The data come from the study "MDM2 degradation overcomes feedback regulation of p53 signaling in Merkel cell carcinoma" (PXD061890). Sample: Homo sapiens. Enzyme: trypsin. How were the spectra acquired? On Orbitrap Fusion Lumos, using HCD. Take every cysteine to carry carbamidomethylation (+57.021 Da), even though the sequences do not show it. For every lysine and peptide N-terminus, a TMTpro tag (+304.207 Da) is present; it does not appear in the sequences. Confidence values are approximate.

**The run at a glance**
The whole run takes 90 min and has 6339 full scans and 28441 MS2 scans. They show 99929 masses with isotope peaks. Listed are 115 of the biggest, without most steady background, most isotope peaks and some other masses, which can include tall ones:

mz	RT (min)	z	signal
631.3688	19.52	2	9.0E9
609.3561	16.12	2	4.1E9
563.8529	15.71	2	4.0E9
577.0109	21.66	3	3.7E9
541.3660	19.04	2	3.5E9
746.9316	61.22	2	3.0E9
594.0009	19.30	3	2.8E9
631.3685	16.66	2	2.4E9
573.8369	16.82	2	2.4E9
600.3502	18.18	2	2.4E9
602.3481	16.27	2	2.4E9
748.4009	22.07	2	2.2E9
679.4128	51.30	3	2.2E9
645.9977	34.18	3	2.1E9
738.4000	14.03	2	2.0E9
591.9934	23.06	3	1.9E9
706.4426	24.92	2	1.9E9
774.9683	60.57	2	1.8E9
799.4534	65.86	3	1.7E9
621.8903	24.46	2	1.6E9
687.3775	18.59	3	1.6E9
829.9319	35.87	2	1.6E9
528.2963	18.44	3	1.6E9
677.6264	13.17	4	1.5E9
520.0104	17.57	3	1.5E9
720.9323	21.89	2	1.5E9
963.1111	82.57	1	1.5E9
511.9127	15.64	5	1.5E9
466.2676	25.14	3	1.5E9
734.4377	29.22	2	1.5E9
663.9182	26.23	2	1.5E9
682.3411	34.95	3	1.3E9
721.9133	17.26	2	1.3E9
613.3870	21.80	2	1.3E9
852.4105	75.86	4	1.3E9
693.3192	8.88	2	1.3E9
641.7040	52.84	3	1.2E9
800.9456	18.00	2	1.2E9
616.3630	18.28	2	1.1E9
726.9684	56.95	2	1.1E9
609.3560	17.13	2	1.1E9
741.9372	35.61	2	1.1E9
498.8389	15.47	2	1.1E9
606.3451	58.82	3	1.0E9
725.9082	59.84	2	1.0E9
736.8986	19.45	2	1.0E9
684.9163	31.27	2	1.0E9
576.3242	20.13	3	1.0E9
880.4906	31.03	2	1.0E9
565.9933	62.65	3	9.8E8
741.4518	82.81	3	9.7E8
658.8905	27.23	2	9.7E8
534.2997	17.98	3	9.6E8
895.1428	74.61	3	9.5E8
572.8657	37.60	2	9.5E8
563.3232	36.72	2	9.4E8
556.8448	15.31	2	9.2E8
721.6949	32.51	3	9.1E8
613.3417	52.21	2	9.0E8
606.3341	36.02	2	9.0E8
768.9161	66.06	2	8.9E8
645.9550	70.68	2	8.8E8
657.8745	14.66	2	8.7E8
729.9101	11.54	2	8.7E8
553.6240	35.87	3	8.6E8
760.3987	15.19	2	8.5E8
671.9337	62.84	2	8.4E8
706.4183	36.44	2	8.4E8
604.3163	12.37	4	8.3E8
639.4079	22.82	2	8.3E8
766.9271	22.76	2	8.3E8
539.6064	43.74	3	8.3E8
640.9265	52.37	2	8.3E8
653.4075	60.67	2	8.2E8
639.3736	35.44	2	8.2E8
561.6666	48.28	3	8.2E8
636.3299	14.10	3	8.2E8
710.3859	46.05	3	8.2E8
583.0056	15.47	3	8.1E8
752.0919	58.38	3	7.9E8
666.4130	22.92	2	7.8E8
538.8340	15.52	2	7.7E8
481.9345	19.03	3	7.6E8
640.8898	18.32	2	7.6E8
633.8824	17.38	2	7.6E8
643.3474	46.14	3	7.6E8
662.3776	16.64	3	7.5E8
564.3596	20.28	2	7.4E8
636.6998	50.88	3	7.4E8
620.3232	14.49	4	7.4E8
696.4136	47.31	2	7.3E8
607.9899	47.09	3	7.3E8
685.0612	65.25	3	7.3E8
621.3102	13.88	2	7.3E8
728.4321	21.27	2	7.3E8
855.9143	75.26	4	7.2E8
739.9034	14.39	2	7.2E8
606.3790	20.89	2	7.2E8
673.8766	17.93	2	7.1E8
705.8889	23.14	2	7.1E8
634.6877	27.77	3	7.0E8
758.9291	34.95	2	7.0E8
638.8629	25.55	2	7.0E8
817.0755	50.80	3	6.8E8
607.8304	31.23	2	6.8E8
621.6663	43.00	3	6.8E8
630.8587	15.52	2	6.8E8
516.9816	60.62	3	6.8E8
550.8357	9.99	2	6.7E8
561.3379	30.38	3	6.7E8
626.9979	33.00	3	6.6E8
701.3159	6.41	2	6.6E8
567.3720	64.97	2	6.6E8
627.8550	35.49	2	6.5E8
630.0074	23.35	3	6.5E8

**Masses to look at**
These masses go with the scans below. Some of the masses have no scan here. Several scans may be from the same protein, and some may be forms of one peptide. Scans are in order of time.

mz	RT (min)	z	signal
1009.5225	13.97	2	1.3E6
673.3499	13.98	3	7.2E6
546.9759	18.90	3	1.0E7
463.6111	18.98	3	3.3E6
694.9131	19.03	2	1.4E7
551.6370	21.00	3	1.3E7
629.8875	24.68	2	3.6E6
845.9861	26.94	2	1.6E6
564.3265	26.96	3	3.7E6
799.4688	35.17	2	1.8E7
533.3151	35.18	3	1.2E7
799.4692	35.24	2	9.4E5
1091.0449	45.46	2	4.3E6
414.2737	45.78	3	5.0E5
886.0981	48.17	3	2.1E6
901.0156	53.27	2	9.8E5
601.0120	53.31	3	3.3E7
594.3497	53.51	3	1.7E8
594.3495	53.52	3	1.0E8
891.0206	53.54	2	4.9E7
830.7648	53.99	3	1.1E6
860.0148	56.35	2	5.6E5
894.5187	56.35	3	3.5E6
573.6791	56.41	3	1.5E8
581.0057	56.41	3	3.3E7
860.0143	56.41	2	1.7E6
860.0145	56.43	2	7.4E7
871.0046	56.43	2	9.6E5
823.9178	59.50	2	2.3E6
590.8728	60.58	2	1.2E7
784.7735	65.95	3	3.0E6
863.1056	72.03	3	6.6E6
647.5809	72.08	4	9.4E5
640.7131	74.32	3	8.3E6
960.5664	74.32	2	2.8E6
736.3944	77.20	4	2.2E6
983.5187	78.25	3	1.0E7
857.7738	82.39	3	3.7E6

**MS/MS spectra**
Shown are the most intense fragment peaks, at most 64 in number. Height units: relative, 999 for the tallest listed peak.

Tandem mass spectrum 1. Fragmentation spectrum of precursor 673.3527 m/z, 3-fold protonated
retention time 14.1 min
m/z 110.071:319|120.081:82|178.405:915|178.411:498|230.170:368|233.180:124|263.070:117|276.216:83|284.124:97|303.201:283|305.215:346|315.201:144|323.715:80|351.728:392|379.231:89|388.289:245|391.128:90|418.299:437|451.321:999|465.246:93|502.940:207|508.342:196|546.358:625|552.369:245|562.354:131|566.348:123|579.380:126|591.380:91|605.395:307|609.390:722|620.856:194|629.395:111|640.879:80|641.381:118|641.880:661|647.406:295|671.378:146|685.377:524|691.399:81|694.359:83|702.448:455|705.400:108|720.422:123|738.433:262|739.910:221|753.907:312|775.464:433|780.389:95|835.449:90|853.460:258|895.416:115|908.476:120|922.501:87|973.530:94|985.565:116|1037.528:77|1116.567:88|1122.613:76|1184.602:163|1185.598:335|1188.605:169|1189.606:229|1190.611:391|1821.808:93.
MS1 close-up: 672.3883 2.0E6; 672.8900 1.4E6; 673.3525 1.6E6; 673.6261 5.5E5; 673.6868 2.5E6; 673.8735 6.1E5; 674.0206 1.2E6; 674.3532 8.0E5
ID: LQTQM(+15.99)DQDEGTK
Conf.: 99%
Matched peaks: 451.321: y1, 552.369: y2, 609.390: y3, 738.433: y4, 853.460: y5, 418.299: b1, 546.358: b2, 647.406: b3, 775.464: b4, 922.501: b5, 1037.528: b6, 591.380: y3-18, 720.422: y4-18, 835.449: y5-18, 629.395: b3-18, 973.530: b6-64, 391.128: internal QM(+15.99)D, 305.215: tag ion

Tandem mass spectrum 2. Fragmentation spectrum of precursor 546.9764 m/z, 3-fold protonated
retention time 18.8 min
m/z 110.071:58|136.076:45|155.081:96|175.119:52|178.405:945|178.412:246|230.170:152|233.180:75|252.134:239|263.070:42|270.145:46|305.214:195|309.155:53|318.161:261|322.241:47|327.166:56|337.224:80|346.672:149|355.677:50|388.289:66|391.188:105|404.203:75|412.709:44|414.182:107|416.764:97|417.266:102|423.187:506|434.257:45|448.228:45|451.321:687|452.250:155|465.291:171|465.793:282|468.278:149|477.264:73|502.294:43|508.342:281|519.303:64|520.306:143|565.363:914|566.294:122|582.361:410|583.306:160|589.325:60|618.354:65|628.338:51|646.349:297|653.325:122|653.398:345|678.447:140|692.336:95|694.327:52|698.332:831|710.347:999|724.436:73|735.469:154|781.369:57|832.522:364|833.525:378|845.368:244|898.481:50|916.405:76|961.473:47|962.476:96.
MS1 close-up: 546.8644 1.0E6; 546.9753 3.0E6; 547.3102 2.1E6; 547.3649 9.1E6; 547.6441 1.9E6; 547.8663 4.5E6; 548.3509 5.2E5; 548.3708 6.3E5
ID: M(+15.99)NSGPPGLGGK
Conf.: 99%
Matched peaks: 451.321: y1, 508.342: y2, 565.363: y3, 678.447: y4, 735.469: y5, 832.522: y6, 416.764: y6^2+, 465.291: y7^2+, 452.250: b1, 566.294: b2, 653.325: b3, 710.347: b4, 961.473: b7, 502.294: b2-64, 589.325: b3-64, 646.349: b4-64, 692.336: b4-18, 252.134: internal GPP, 309.155: internal GPPG, 305.214: tag ion, 417.266: y6^2+ isotope, 833.525: y6 isotope

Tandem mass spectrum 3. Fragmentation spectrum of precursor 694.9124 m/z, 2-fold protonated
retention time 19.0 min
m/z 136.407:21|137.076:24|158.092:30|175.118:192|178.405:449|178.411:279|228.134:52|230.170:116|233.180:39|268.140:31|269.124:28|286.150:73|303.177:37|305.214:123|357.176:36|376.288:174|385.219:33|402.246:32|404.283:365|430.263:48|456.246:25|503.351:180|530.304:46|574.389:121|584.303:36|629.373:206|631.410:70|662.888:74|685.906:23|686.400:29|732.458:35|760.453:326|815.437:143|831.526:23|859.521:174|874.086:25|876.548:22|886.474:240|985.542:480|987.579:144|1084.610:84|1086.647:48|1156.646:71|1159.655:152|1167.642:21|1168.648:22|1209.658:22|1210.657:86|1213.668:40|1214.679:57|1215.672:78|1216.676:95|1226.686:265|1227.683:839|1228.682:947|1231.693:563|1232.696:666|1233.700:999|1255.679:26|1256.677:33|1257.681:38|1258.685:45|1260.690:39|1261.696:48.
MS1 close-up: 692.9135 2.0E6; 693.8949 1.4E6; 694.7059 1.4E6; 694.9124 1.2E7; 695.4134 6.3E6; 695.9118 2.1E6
ID: VVAGEVQVQR
Conf.: 99%
Matched peaks: 175.118: y1, 303.177: y2, 402.246: y3, 530.304: y4, 629.373: y5, 815.437: y7, 886.474: y8, 985.542: y9, 404.283: b1, 503.351: b2, 574.389: b3, 631.410: b4, 760.453: b5, 859.521: b6, 987.579: b7, 1086.647: b8, 158.092: y1-17, 286.150: y2-17, 385.219: y3-17, 376.288: a1, 732.458: a5, 831.526: a6, 685.906: precursor-18^2+, 686.400: precursor-17^2+, 228.134: internal VAG, 357.176: internal EVQ, 456.246: internal EVQV, 305.214: tag ion

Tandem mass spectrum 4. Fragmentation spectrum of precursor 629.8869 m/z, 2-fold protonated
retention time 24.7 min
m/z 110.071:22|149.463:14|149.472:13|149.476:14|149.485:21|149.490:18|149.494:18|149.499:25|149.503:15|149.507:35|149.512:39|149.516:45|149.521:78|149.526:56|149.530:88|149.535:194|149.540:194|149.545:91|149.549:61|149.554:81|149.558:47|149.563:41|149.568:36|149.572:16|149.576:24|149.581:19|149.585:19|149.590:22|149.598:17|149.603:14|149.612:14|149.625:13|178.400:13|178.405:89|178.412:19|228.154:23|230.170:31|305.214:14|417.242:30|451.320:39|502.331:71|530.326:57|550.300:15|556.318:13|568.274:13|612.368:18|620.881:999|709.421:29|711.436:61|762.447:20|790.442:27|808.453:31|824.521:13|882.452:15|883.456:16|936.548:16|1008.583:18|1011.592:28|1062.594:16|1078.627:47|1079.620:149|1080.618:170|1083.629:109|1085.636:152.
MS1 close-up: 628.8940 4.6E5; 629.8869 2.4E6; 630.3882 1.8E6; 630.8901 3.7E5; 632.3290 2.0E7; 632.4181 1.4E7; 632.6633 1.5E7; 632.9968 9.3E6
ID: no confident match

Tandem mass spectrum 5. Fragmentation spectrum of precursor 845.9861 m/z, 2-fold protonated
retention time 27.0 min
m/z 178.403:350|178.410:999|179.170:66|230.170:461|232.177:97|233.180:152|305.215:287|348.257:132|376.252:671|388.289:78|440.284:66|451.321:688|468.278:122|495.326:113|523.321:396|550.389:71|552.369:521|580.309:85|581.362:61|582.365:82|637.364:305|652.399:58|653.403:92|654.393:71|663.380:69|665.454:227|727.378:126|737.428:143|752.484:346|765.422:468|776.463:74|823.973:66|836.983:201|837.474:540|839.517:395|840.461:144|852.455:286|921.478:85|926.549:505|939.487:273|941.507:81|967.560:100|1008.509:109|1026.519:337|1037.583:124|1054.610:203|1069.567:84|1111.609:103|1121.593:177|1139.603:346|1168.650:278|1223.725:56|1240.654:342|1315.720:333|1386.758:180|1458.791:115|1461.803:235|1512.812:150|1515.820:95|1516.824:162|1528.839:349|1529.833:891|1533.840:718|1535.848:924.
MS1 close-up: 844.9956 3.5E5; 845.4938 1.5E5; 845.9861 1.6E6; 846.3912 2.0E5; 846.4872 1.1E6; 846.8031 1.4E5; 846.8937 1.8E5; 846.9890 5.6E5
ID: AFNQSSSLTK
Conf.: 99%
Matched peaks: 451.321: y1, 552.369: y2, 665.454: y3, 752.484: y4, 839.517: y5, 926.549: y6, 1054.610: y7, 1168.650: y8, 1315.720: y9, 376.252: b1, 523.321: b2, 637.364: b3, 765.422: b4, 852.455: b5, 939.487: b6, 1026.519: b7, 1139.603: b8, 1240.654: b9, 1037.583: y7-17, 921.478: b6-18, 1008.509: b7-18, 1121.593: b8-18, 348.257: a1, 495.326: a2, 737.428: a4, 1111.609: a8, 836.983: precursor-18^2+, 837.474: precursor-17^2+, 305.215: tag ion

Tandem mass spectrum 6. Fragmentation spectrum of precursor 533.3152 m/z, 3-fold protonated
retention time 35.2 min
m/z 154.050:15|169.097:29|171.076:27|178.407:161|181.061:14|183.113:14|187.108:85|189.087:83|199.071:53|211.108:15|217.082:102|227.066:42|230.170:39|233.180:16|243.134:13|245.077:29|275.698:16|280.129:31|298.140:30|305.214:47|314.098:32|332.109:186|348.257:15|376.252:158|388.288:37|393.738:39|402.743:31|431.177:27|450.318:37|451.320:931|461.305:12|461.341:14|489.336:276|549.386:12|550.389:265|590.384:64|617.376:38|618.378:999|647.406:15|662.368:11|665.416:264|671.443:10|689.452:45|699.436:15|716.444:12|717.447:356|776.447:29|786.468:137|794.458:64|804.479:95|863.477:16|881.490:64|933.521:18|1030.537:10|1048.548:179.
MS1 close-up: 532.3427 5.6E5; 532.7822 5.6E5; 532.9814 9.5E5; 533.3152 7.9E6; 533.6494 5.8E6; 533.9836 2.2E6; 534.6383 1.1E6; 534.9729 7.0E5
ID: ALEVSEDVK
Conf.: 99%
Matched peaks: 451.320: y1, 550.389: y2, 275.698: y2^2+, 665.416: y3, 794.458: y4, 881.490: y5, 376.252: b1, 489.336: b2, 618.378: b3, 717.447: b4, 804.479: b5, 933.521: b6, 1048.548: b7, 647.406: y3-18, 776.447: y4-18, 863.477: y5-18, 699.436: b4-18, 786.468: b5-18, 1030.537: b7-18, 348.257: a1, 461.341: a2, 590.384: a3, 689.452: a4, 169.097: internal VS-18, 187.108: internal VS, 189.087: internal SE-28, 199.071: internal SE-18, 217.082: internal SE, 227.066: internal ED-18, 243.134: internal LE, 245.077: internal ED, 314.098: internal SED-18, 332.109: internal SED, 431.177: internal VSED, 305.214: tag ion

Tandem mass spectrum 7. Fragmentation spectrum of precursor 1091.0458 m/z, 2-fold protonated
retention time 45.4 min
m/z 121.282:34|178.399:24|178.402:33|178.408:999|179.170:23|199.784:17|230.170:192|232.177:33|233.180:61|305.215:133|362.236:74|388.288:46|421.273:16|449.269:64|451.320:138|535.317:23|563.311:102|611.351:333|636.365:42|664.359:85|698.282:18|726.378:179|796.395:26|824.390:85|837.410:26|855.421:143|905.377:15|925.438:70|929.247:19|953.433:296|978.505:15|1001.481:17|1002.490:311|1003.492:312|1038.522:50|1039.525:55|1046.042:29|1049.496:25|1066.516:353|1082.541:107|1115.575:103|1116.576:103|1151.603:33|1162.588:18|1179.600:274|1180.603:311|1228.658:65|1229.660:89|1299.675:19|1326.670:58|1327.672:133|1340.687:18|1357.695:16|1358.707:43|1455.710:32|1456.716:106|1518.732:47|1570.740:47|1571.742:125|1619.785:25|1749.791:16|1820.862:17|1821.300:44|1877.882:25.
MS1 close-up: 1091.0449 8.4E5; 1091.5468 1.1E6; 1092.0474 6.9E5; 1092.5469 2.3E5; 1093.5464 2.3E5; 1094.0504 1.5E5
ID: GSNTCELIFEDCK
Conf.: 99%
Matched peaks: 451.320: y1, 611.351: y2, 726.378: y3, 855.421: y4, 1002.490: y5, 1115.575: y6, 1228.658: y7, 1357.695: y8, 362.236: b1, 449.269: b2, 563.311: b3, 664.359: b4, 824.390: b5, 953.433: b6, 1066.516: b7, 1179.600: b8, 1326.670: b9, 1455.710: b10, 1570.740: b11, 837.410: y4-18, 1049.496: b7-17, 421.273: a2, 535.317: a3, 636.365: a4, 796.395: a5, 925.438: a6, 1038.522: a7, 1151.603: a8, 1082.541: precursor-17^2+, 305.215: tag ion, 1003.492: y5 isotope, 1039.525: a7 isotope, 1116.576: y6 isotope, 1180.603: b8 isotope, 1229.660: y7 isotope

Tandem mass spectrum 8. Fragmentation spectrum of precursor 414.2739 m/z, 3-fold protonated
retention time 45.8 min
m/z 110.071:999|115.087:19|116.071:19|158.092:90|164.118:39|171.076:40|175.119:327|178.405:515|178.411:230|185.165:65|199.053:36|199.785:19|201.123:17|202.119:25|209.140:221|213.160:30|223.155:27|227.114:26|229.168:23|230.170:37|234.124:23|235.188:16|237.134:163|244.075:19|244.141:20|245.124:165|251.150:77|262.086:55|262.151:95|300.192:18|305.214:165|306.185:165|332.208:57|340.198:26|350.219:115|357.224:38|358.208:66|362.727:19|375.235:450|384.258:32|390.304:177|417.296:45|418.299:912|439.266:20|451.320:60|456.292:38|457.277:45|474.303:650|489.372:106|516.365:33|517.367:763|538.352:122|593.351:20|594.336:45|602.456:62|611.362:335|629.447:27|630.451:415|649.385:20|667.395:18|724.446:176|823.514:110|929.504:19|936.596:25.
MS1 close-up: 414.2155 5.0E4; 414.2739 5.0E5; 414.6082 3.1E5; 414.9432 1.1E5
ID: LVLHVLSR
Conf.: 99%
Matched peaks: 175.119: y1, 262.151: y2, 375.235: y3, 474.303: y4, 611.362: y5, 306.185: y5^2+, 724.446: y6, 362.727: y6^2+, 823.514: y7, 418.299: b1, 517.367: b2, 630.451: b3, 384.258: b4^2+, 158.092: y1-17, 244.141: y2-18, 245.124: y2-17, 357.224: y3-18, 358.208: y3-17, 456.292: y4-18, 457.277: y4-17, 593.351: y5-18, 594.336: y5-17, 390.304: a1, 489.372: a2, 602.456: a3, 185.165: internal VL-28, 201.123: internal LS, 209.140: internal HV-28, 213.160: internal VL, 223.155: internal LH-28, 237.134: internal HV, 251.150: internal LH, 300.192: internal VLS, 350.219: internal VLH, 110.071: imm(H), 305.214: tag ion

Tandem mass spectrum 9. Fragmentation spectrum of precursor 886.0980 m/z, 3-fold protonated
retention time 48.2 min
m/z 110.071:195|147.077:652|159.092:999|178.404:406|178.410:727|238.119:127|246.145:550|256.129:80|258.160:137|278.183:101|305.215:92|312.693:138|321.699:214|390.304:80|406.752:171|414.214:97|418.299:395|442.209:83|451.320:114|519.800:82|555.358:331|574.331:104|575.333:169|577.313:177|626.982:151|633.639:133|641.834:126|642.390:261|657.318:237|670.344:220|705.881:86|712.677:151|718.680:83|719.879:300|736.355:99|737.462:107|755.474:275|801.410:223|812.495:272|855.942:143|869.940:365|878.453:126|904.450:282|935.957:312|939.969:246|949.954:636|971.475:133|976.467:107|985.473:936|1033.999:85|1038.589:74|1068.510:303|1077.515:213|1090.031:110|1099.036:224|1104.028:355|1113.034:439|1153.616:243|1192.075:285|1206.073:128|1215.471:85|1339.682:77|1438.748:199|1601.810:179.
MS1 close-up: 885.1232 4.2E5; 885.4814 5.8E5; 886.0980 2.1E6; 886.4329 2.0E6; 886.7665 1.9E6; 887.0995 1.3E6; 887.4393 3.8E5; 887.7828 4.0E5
ID: LHSLGPEDEGVYHCAPSAWVQ
Conf.: 99%
Matched peaks: 147.077: y1, 246.145: y2, 418.299: b1, 555.358: b2, 278.183: b2^2+, 642.390: b3, 321.699: b3^2+, 755.474: b4, 812.495: b5, 406.752: b5^2+, 1038.589: b7, 519.800: b7^2+, 1153.616: b8, 577.313: b8^2+, 641.834: b9^2+, 1339.682: b10, 670.344: b10^2+, 1438.748: b11, 719.879: b11^2+, 1601.810: b12, 801.410: b12^2+, 869.940: b13^2+, 949.954: b14^2+, 985.473: b15^2+, 1033.999: b16^2+, 1077.515: b17^2+, 1113.034: b18^2+, 1206.073: b19^2+, 414.214: y3-18, 312.693: b3-18^2+, 737.462: b4-18, 976.467: b15-18^2+, 1068.510: b17-18^2+, 1104.028: b18-18^2+, 390.304: a1, 238.119: internal APS-18, 256.129: internal APS, 442.209: internal PSAW, 110.071: imm(H), 159.092: imm(W), 305.215: tag ion

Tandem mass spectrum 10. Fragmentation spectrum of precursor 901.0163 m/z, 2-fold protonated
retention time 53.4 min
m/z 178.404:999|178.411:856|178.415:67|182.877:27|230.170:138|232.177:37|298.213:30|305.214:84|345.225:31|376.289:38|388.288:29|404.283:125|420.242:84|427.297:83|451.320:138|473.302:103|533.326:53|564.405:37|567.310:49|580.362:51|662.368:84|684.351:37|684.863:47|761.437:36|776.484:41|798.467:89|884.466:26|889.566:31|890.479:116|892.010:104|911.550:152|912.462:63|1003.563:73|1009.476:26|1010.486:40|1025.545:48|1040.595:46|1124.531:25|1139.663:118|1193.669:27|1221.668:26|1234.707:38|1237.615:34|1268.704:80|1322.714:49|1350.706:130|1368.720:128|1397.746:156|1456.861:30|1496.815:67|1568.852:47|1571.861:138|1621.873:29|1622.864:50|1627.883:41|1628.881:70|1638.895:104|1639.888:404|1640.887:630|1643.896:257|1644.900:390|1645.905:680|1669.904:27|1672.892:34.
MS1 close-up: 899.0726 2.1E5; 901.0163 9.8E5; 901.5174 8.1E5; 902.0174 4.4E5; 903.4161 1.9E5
ID: VEEVELPVEK and a sodium ion in place of a proton (+21.982 Da), position not fixed by the fragments
Conf.: 90%
Matched peaks: 451.320: y1, 580.362: y2, 776.484: y4, 889.566: y5, 1040.595: y6, 1139.663: y7, 1268.704: y8, 1397.746: y9, 404.283: b1, 533.326: b2, 662.368: b3, 761.437: b4, 912.462: b5, 1025.545: b6, 1221.668: b8, 1350.706: b9, 376.289: a1, 884.466: a5, 1193.669: a8, 1322.714: a9, 892.010: precursor-18^2+, 305.214: tag ion

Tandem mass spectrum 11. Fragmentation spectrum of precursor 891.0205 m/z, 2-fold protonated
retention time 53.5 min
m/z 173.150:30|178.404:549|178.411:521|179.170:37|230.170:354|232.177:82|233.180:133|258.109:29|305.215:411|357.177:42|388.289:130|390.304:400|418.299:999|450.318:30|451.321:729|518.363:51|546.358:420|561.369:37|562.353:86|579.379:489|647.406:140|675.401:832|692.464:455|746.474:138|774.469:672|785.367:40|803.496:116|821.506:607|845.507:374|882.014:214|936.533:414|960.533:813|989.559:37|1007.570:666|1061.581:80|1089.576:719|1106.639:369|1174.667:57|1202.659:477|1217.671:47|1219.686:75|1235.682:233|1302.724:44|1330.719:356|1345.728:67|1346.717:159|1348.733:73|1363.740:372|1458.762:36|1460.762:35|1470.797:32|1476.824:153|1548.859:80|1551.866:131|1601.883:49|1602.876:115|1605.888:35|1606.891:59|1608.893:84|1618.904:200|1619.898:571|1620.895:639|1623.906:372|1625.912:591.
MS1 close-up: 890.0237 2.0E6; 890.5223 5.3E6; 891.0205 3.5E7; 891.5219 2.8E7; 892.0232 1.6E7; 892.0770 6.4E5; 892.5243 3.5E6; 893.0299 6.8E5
ID: IQEVADELQK
Conf.: 99%
Matched peaks: 451.321: y1, 579.379: y2, 692.464: y3, 821.506: y4, 936.533: y5, 1007.570: y6, 1106.639: y7, 1235.682: y8, 1363.740: y9, 418.299: b1, 546.358: b2, 675.401: b3, 774.469: b4, 845.507: b5, 960.533: b6, 1089.576: b7, 1202.659: b8, 1330.719: b9, 561.369: y2-18, 562.353: y2-17, 803.496: y4-18, 989.559: y6-18, 1217.671: y8-18, 1345.728: y9-18, 1346.717: y9-17, 390.304: a1, 518.363: a2, 647.406: a3, 746.474: a4, 1061.581: a7, 1174.667: a8, 1302.724: a9, 882.014: precursor-18^2+, 258.109: internal QE, 357.177: internal QEV, 305.215: tag ion

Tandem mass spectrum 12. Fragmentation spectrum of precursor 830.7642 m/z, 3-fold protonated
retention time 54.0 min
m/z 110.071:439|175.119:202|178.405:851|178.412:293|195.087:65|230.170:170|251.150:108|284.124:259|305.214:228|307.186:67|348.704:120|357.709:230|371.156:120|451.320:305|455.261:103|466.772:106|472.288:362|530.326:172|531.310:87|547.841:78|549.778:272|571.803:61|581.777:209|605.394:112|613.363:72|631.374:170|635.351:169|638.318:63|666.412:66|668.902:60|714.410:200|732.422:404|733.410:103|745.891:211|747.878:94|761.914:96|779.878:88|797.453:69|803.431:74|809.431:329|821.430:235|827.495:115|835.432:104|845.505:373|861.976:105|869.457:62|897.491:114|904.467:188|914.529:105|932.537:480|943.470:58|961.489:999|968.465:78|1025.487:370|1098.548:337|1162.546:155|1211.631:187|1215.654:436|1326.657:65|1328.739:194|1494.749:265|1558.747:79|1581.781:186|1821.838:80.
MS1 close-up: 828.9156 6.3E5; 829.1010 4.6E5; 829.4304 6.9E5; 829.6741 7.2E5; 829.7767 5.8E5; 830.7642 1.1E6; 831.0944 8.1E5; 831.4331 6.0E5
ID: PQTTISPADLHGM(+15.99)WYPTVR
Conf.: 99%
Matched peaks: 175.119: y1, 472.288: y4, 635.351: y5, 821.430: y6, 968.465: y7, 1025.487: y8, 1162.546: y9, 581.777: y9^2+, 638.318: y10^2+, 1558.747: y13, 779.878: y13^2+, 530.326: b2, 631.374: b3, 732.422: b4, 845.505: b5, 932.537: b6, 1215.654: b9, 1328.739: b10, 733.410: b11^2+, 761.914: b12^2+, 835.432: b13^2+, 455.261: y4-17, 904.467: y7-64, 961.489: y8-64, 1098.548: y9-64, 549.778: y9-64^2+, 1211.631: y10-64, 1326.657: y11-64, 1494.749: y13-64, 747.878: y13-64^2+, 1581.781: y14-64, 613.363: b3-18, 714.410: b4-18, 827.495: b5-18, 914.529: b6-18, 809.431: precursor-64^3+, 195.087: internal HG, 251.150: internal LH, 284.124: internal PAD, 371.156: internal SPAD, 110.071: imm(H), 305.214: tag ion

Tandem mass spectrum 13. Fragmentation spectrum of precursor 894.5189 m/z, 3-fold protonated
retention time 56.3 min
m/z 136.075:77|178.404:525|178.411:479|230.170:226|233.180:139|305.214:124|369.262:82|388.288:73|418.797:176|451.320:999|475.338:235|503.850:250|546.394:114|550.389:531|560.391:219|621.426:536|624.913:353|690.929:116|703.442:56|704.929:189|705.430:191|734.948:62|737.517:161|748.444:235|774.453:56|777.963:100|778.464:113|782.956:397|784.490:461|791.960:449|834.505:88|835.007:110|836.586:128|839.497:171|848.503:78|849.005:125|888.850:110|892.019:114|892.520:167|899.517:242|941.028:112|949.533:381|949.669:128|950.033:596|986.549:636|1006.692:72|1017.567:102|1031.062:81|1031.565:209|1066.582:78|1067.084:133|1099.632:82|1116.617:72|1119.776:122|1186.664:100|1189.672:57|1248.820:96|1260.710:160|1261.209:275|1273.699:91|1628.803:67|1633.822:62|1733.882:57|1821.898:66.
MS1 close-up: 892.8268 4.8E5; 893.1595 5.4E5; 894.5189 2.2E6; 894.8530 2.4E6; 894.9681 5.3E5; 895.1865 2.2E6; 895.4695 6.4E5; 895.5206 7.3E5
ID: KVIGIECSSISDYAVK
Conf.: 99%
Matched peaks: 451.320: y1, 550.389: y2, 621.426: y3, 784.490: y4, 899.517: y5, 986.549: y6, 1099.632: y7, 1186.664: y8, 1273.699: y9, 737.517: b1, 369.262: b1^2+, 836.586: b2, 418.797: b2^2+, 949.669: b3, 475.338: b3^2+, 1006.692: b4, 503.850: b4^2+, 1119.776: b5, 560.391: b5^2+, 1248.820: b6, 624.913: b6^2+, 704.929: b7^2+, 748.444: b8^2+, 791.960: b9^2+, 848.503: b10^2+, 892.019: b11^2+, 949.533: b12^2+, 1031.062: b13^2+, 1066.582: b14^2+, 782.956: b9-18^2+, 839.497: b10-18^2+, 888.850: precursor-17^3+, 136.075: imm(Y), 305.214: tag ion, 705.430: b7^2+ isotope, 849.005: b10^2+ isotope, 892.520: b11^2+ isotope, 950.033: b12^2+ isotope, 1067.084: b14^2+ isotope

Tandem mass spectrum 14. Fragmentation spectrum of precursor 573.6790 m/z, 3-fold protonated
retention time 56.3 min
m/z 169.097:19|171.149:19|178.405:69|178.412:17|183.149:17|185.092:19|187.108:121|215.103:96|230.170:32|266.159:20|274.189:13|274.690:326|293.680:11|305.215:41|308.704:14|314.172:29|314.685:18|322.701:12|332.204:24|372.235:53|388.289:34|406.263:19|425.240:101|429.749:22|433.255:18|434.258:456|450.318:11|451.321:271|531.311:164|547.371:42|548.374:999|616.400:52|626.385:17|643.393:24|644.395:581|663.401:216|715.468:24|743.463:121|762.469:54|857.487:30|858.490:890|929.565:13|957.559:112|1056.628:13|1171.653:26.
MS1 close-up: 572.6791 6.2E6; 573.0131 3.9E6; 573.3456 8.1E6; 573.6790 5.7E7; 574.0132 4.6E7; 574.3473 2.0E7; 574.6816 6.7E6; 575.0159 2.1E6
ID: EPLVDVVDPK
Conf.: 99%
Matched peaks: 451.321: y1, 548.374: y2, 274.690: y2^2+, 663.401: y3, 332.204: y3^2+, 762.469: y4, 643.393: y9^2+, 434.258: b1, 531.311: b2, 644.395: b3, 743.463: b4, 858.490: b5, 957.559: b6, 1056.628: b7, 1171.653: b8, 626.385: b3-18, 406.263: a1, 616.400: a3, 715.468: a4, 929.565: a6, 187.108: internal VD-28, 215.103: internal VD, 314.172: internal VDV, 425.240: internal PLVD, 305.215: tag ion

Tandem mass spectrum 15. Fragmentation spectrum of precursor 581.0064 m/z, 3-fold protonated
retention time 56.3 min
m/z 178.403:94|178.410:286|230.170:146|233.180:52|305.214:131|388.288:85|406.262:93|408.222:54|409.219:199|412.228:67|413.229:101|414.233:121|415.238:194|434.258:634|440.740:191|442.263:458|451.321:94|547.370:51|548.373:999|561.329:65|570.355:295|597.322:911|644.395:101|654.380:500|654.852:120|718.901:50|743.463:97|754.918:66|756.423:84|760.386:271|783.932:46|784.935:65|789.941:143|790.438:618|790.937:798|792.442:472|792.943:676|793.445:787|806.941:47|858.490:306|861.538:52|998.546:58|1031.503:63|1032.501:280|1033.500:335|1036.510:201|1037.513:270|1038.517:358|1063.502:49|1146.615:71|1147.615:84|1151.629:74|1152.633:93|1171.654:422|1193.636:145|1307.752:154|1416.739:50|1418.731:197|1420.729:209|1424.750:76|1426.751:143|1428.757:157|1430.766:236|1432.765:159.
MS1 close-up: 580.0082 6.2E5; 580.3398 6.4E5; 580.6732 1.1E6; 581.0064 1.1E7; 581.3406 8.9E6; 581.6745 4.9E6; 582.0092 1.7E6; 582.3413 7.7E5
Relative to scan 14, the neutral mass is about 21.98 Da heavier. Recurring here: that scan's b1, b3, b4, y1 and y2. Moved by the same mass, divided by the ion's charge: scan 14's b8 to 1193.636, y9^2+ to 654.380.
ID: EPLVDVVDPK with a sodium ion in place of a proton (+21.982 Da); the site is not settled
Conf.: 90%
Matched peaks: 451.321: y1, 548.373: y2, 861.538: y5, 998.546: y6, 1307.752: y9, 654.380: y9^2+, 434.258: b1, 644.395: b3, 743.463: b4, 1193.636: b8, 406.262: a1, 305.214: tag ion

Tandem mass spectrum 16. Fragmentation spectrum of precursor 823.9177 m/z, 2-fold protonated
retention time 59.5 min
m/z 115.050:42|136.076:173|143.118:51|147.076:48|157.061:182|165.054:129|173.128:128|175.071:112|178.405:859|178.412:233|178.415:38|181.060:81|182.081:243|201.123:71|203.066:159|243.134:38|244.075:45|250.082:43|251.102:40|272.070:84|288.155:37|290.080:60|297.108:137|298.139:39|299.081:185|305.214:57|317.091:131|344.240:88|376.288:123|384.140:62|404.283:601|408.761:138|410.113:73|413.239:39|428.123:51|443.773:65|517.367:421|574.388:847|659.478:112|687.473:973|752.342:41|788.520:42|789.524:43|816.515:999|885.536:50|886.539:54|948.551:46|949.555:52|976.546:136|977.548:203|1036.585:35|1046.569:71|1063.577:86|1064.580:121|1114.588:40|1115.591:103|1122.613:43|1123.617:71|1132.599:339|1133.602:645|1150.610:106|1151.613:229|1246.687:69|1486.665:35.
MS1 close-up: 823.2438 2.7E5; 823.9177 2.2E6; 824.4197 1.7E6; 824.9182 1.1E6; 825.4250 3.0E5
ID: VIGIECSSISDY
Conf.: 99%
Matched peaks: 182.081: y1, 297.108: y2, 384.140: y3, 404.283: b1, 517.367: b2, 574.388: b3, 687.473: b4, 816.515: b5, 976.546: b6, 1063.577: b7, 1150.610: b8, 1132.599: b8-18, 376.288: a1, 659.478: a4, 788.520: a5, 948.551: a6, 1122.613: a8, 147.076: internal SS-28, 157.061: internal SS-18, 173.128: internal SI-28, 175.071: internal SS, 201.123: internal SI, 203.066: internal SD, 243.134: internal IE, 272.070: internal EC-18, 288.155: internal SSI, 290.080: internal EC, 413.239: internal IGIE, 136.076: imm(Y), 305.214: tag ion, 789.524: a5 isotope, 949.555: a6 isotope

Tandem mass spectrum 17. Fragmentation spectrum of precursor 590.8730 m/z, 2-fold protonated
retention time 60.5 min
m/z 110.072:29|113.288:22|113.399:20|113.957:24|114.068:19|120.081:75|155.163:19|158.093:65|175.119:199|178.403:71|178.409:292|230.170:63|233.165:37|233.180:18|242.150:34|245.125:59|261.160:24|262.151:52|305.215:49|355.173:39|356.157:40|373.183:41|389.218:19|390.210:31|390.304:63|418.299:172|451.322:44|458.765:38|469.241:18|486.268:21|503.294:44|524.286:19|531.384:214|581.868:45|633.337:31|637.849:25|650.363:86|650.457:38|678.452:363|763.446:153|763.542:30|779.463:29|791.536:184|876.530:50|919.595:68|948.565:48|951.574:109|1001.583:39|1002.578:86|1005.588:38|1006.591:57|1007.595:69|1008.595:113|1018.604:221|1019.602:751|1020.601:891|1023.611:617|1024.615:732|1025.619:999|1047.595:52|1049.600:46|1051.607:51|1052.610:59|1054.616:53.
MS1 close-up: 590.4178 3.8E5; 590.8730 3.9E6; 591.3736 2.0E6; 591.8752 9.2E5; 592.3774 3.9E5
ID: LLFLQSR
Conf.: 99%
Matched peaks: 175.119: y1, 262.151: y2, 390.210: y3, 503.294: y4, 650.363: y5, 763.446: y6, 418.299: b1, 531.384: b2, 678.452: b3, 791.536: b4, 919.595: b5, 158.093: y1-17, 245.125: y2-17, 373.183: y3-17, 486.268: y4-17, 633.337: y5-17, 390.304: a1, 650.457: a3, 763.542: a4, 581.868: precursor-18^2+, 389.218: internal FLQ, 120.081: imm(F), 305.215: tag ion

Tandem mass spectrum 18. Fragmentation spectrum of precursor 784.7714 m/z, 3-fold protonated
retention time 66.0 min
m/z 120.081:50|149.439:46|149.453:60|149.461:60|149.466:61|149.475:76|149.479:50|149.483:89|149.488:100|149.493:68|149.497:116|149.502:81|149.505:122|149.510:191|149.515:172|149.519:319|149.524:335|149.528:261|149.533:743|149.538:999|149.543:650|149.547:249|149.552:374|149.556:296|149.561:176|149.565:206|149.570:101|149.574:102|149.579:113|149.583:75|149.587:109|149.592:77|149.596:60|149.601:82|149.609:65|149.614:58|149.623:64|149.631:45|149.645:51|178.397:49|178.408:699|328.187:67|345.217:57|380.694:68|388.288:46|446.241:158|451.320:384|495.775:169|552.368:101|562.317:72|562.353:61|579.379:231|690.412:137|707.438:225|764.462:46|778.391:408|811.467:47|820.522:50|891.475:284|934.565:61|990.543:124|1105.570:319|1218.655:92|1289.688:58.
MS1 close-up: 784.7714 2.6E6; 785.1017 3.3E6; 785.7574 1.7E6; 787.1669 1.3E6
ID: EQSELVDLAENIQQK
Conf.: 99%
Matched peaks: 451.320: y1, 579.379: y2, 707.438: y3, 820.522: y4, 934.565: y5, 562.317: b2, 778.391: b4, 891.475: b5, 990.543: b6, 1105.570: b7, 1218.655: b8, 1289.688: b9, 562.353: y2-17, 690.412: y3-17, 328.187: internal LVD

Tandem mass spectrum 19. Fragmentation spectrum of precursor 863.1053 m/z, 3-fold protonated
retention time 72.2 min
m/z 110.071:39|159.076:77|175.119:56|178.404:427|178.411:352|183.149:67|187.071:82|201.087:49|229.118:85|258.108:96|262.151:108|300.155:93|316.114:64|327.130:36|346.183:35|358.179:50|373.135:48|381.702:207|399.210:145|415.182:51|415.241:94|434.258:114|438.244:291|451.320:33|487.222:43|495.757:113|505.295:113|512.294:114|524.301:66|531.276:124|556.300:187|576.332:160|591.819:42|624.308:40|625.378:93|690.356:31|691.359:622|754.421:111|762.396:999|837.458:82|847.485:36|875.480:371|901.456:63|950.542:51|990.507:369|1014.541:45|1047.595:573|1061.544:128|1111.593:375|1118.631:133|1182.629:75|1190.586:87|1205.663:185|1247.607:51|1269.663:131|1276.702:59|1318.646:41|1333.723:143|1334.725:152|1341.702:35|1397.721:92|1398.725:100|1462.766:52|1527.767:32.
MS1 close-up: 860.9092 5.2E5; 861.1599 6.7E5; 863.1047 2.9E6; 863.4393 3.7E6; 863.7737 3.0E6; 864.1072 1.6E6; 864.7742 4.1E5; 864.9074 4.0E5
ID: EAADAIDAEGASAPLM(+15.99)ELLHSR
Conf.: 99%
Matched peaks: 175.119: y1, 262.151: y2, 399.210: y3, 512.294: y4, 625.378: y5, 754.421: y6, 901.456: y7, 1014.541: y8, 1111.593: y9, 556.300: y9^2+, 1182.629: y10, 591.819: y10^2+, 1269.663: y11, 1397.721: y13, 434.258: b1, 505.295: b2, 576.332: b3, 691.359: b4, 762.396: b5, 875.480: b6, 990.507: b7, 1061.544: b8, 1190.586: b9, 1247.607: b10, 1318.646: b11, 837.458: y7-64, 950.542: y8-64, 1047.595: y9-64, 524.301: y9-64^2+, 1118.631: y10-64, 1205.663: y11-64, 1276.702: y12-64, 1333.723: y13-64, 690.356: y13-18^2+, 1462.766: y14-64, 847.485: a6, 159.076: internal AS, 187.071: internal AD, 201.087: internal AE, 229.118: internal ID, 258.108: internal AAD, 300.155: internal DAI, 316.114: internal DAE, 358.179: internal PLM(+15.99), 373.135: internal DAEG, 415.182: internal DAID, 487.222: internal PLM(+15.99)E, 110.071: imm(H), 1334.725: y13-64 isotope, 1398.725: y13 isotope

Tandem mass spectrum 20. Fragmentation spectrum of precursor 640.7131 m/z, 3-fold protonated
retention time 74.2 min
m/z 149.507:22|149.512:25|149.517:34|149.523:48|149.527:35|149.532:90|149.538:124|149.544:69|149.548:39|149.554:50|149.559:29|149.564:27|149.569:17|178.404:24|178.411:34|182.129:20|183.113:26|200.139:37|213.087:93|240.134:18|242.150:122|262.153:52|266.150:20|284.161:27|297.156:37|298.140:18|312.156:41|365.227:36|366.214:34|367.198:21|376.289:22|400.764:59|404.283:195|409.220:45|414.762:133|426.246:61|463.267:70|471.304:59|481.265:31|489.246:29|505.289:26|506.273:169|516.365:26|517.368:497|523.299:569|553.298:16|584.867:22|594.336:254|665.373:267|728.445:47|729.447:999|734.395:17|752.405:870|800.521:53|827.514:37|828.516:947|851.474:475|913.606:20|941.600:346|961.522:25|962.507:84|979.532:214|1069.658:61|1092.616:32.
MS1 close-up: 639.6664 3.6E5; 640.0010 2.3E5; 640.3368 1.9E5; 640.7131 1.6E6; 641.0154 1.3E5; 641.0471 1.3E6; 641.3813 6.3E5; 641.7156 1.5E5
ID: VLPDVLQVSAAPPGPR
Conf.: 99%
Matched peaks: 426.246: y4, 523.299: y5, 262.153: y5^2+, 594.336: y6, 665.373: y7, 752.405: y8, 851.474: y9, 979.532: y10, 1092.616: y11, 404.283: b1, 517.368: b2, 729.447: b4, 828.516: b5, 941.600: b6, 1069.658: b7, 409.220: y4-17, 506.273: y5-17, 734.395: y8-18, 961.522: y10-18, 962.507: y10-17, 481.265: y10-18^2+, 376.289: a1, 800.521: a5, 913.606: a6, 213.087: internal PD, 240.134: internal AAP, 242.150: internal LQ, 266.150: internal APP, 312.156: internal PDV, 553.298: internal PDVLQ

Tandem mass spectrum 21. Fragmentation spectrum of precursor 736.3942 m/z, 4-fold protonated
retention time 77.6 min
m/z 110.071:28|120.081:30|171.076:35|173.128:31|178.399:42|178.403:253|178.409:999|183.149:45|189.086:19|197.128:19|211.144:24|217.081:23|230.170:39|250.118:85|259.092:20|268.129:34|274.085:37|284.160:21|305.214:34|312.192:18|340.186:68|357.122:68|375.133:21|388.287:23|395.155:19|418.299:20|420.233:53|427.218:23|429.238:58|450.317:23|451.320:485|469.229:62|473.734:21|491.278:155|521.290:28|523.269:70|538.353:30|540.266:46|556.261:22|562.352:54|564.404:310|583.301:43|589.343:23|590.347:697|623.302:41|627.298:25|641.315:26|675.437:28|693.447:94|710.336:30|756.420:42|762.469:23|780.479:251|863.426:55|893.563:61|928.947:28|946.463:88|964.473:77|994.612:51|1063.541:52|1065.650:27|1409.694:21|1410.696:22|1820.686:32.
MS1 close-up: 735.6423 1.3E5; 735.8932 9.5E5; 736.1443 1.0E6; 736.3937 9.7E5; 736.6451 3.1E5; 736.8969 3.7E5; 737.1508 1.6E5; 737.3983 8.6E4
ID: GEVP(+15.99)CTVTSASPLEEATLSELK
Conf.: 90%
Matched peaks: 451.320: y1, 564.404: y2, 693.447: y3, 780.479: y4, 893.563: y5, 994.612: y6, 1065.650: y7, 491.278: b2, 590.347: b3, 863.426: b5, 964.473: b6, 1063.541: b7, 1409.694: b11, 675.437: y3-18, 762.469: y4-18, 946.463: b6-18, 562.352: a3, 171.076: internal TS-18, 183.149: internal PL-28, 189.086: internal TS, 211.144: internal PL, 217.081: internal SE, 259.092: internal EE, 274.085: internal P(+15.99)C, 340.186: internal PLE, 357.122: internal P(+15.99)CT-18, 375.133: internal P(+15.99)CT, 427.218: internal SPLE, 469.229: internal PLEE, 540.266: internal PLEEA, 641.315: internal PLEEAT, 305.214: tag ion, 1410.696: b11 isotope

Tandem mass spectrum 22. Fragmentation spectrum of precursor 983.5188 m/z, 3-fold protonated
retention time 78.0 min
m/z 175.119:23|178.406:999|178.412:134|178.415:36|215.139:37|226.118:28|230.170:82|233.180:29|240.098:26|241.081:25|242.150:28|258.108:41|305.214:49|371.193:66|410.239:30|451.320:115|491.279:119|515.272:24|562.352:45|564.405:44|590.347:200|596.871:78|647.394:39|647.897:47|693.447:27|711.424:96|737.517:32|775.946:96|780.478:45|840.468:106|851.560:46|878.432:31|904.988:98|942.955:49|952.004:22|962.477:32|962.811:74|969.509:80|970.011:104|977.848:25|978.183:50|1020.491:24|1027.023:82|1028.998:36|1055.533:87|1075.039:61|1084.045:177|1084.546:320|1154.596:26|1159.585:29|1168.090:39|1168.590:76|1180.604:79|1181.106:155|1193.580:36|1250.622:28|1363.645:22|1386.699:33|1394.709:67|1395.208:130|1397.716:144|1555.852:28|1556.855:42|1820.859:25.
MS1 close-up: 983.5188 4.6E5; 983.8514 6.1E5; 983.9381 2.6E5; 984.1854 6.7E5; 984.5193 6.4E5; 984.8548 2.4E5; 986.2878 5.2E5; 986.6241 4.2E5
ID: GEVPCTVTSASPLEEATLSELK, carrying a sodium ion in place of a proton (+21.982 Da) at an undetermined site
Conf.: 40%
Matched peaks: 451.320: y1, 564.405: y2, 693.447: y3, 780.478: y4, 1555.852: y11, 491.279: b2, 590.347: b3, 562.352: a3, 977.848: precursor-17^3+, 305.214: tag ion, 978.183: precursor-17^3+ isotope, 1556.855: y11 isotope

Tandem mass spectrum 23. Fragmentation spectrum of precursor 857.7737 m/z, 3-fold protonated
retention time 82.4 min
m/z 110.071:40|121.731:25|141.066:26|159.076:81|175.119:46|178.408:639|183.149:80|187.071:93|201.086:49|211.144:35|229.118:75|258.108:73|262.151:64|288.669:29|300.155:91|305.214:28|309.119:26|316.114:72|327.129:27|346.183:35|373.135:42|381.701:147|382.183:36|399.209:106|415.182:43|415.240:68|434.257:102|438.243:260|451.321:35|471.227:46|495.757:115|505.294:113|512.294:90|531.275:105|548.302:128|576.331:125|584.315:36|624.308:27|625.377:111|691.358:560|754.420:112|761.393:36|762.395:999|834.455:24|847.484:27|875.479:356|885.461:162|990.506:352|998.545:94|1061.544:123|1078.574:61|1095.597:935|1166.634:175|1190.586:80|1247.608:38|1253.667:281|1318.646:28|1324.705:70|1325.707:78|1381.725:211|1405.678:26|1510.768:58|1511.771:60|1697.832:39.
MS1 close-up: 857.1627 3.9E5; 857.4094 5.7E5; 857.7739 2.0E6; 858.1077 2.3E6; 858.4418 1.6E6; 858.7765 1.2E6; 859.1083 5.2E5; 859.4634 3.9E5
Compared with scan 19, the neutral mass is about 15.99 Da lighter. Shared peaks include that scan's b10, b11, y1, y2, y3, y4, y5 and y6. Shifted by that mass, divided by the ion's charge: that scan's y7 to 885.461, y8 to 998.545, y9 to 1095.597, y9^2+ to 548.302, y10 to 1166.634.
ID: EAADAIDAEGASAPLMELLHSR
Conf.: 99%
Matched peaks: 175.119: y1, 262.151: y2, 399.209: y3, 512.294: y4, 625.377: y5, 754.420: y6, 885.461: y7, 998.545: y8, 1095.597: y9, 548.302: y9^2+, 1166.634: y10, 1253.667: y11, 1324.705: y12, 1381.725: y13, 1510.768: y14, 434.257: b1, 505.294: b2, 576.331: b3, 691.358: b4, 762.395: b5, 875.479: b6, 990.506: b7, 1061.544: b8, 1190.586: b9, 1247.608: b10, 1318.646: b11, 1405.678: b12, 382.183: y3-17, 1078.574: y9-17, 847.484: a6, 141.066: internal AS-18, 159.076: internal AS, 183.149: internal PL-28, 187.071: internal AD, 201.086: internal AE, 211.144: internal PL, 229.118: internal ID, 258.108: internal AAD, 300.155: internal DAI, 316.114: internal DAE, 373.135: internal DAEG, 415.182: internal DAID, 471.227: internal PLME, 584.315: internal PLMEL, 110.071: imm(H), 305.214: tag ion, 1325.707: y12 isotope, 1511.771: y14 isotope

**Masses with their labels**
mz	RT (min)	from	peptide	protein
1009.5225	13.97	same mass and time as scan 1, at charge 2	LQTQM(+15.99)DQDEGTK	COG3
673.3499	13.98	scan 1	LQTQM(+15.99)DQDEGTK	COG3
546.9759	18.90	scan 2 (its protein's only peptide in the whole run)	M(+15.99)NSGPPGLGGK	RRS1 (rests on one peptide)
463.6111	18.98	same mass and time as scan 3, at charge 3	VVAGEVQVQR	IGSF8
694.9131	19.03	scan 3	VVAGEVQVQR	IGSF8
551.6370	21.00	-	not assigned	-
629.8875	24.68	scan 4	not assigned	-
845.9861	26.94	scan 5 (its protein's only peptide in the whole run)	AFNQSSSLTK	ZNF93 (rests on one peptide)
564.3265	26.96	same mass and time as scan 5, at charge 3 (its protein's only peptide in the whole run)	AFNQSSSLTK	ZNF93 (rests on one peptide)
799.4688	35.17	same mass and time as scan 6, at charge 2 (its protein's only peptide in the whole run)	ALEVSEDVK	MAGED2 (rests on one peptide)
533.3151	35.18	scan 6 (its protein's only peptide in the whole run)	ALEVSEDVK	MAGED2 (rests on one peptide)
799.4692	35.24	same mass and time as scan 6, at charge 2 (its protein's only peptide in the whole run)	ALEVSEDVK	MAGED2 (rests on one peptide)
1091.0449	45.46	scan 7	GSNTCELIFEDCK	IVD
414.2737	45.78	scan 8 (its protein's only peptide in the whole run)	LVLHVLSR	FBXW9 (rests on one peptide)
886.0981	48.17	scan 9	LHSLGPEDEGVYHCAPSAWVQ	IGSF8
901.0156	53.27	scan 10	VEEVELPVEK + a sodium ion in place of a proton (+21.982 Da) (site open)	PRMT1 (or a close relative)
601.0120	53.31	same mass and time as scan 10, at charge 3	VEEVELPVEK plus a sodium ion in place of a proton (+21.982 Da), site not determined	PRMT1 (or a close relative)
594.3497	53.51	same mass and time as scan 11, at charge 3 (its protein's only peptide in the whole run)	IQEVADELQK	ARF4 (rests on one peptide)
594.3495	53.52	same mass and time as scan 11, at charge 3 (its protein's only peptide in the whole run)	IQEVADELQK	ARF4 (rests on one peptide)
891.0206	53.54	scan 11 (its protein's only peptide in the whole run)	IQEVADELQK	ARF4 (rests on one peptide)
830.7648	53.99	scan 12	PQTTISPADLHGM(+15.99)WYPTVR	COG3
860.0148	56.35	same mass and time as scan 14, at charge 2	EPLVDVVDPK	PRMT1
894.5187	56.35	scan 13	KVIGIECSSISDYAVK	PRMT1
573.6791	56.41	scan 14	EPLVDVVDPK	PRMT1
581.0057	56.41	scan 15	EPLVDVVDPK plus a sodium ion in place of a proton (+21.982 Da), site not determined	PRMT1
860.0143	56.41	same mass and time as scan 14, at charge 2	EPLVDVVDPK	PRMT1
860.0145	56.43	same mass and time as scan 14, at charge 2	EPLVDVVDPK	PRMT1
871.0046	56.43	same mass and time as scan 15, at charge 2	EPLVDVVDPK and a sodium ion in place of a proton (+21.982 Da), position not fixed by the fragments	PRMT1
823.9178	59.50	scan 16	VIGIECSSISDY	PRMT1
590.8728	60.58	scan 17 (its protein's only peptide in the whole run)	LLFLQSR	TELO2 (rests on one peptide)
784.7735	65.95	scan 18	EQSELVDLAENIQQK	COG3
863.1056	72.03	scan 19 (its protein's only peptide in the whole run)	EAADAIDAEGASAPLM(+15.99)ELLHSR	JUP (rests on one peptide)
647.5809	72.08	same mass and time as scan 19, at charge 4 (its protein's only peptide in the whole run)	EAADAIDAEGASAPLM(+15.99)ELLHSR	JUP (rests on one peptide)
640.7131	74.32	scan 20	VLPDVLQVSAAPPGPR	IGSF8
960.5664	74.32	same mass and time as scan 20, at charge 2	VLPDVLQVSAAPPGPR	IGSF8
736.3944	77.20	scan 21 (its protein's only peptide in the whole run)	GEVP(+15.99)CTVTSASPLEEATLSELK	ATP5PO (rests on one peptide)
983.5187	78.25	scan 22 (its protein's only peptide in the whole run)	GEVPCTVTSASPLEEATLSELK + a sodium ion in place of a proton (+21.982 Da) (site open) (only a guess)	ATP5PO, if the peptide is right (rests on one peptide)
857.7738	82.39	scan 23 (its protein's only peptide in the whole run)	EAADAIDAEGASAPLMELLHSR	JUP (rests on one peptide)

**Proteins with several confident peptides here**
- Scans 1, 12 and 18: 3 peptides of Conserved oligomeric Golgi complex subunit 3 (COG3, Q96JB2). These scans cover residues 115-126, 182-196 and 541-559 of its 828 residues.
- Scans 3, 9 and 20: 3 peptides of Immunoglobulin superfamily member 8 (IGSF8, Q969P0). These scans cover residues 95-104, 148-163 and 531-551 of its 613 residues.
- Scans 10, 13, 14, 15 and 16: 4 peptides of Protein arginine N-methyltransferase 1 (PRMT1, Q99873). These scans cover residues 113-128, 146-155 and 234-243 of its 371 residues. 1 of the peptides could also come from a close relative.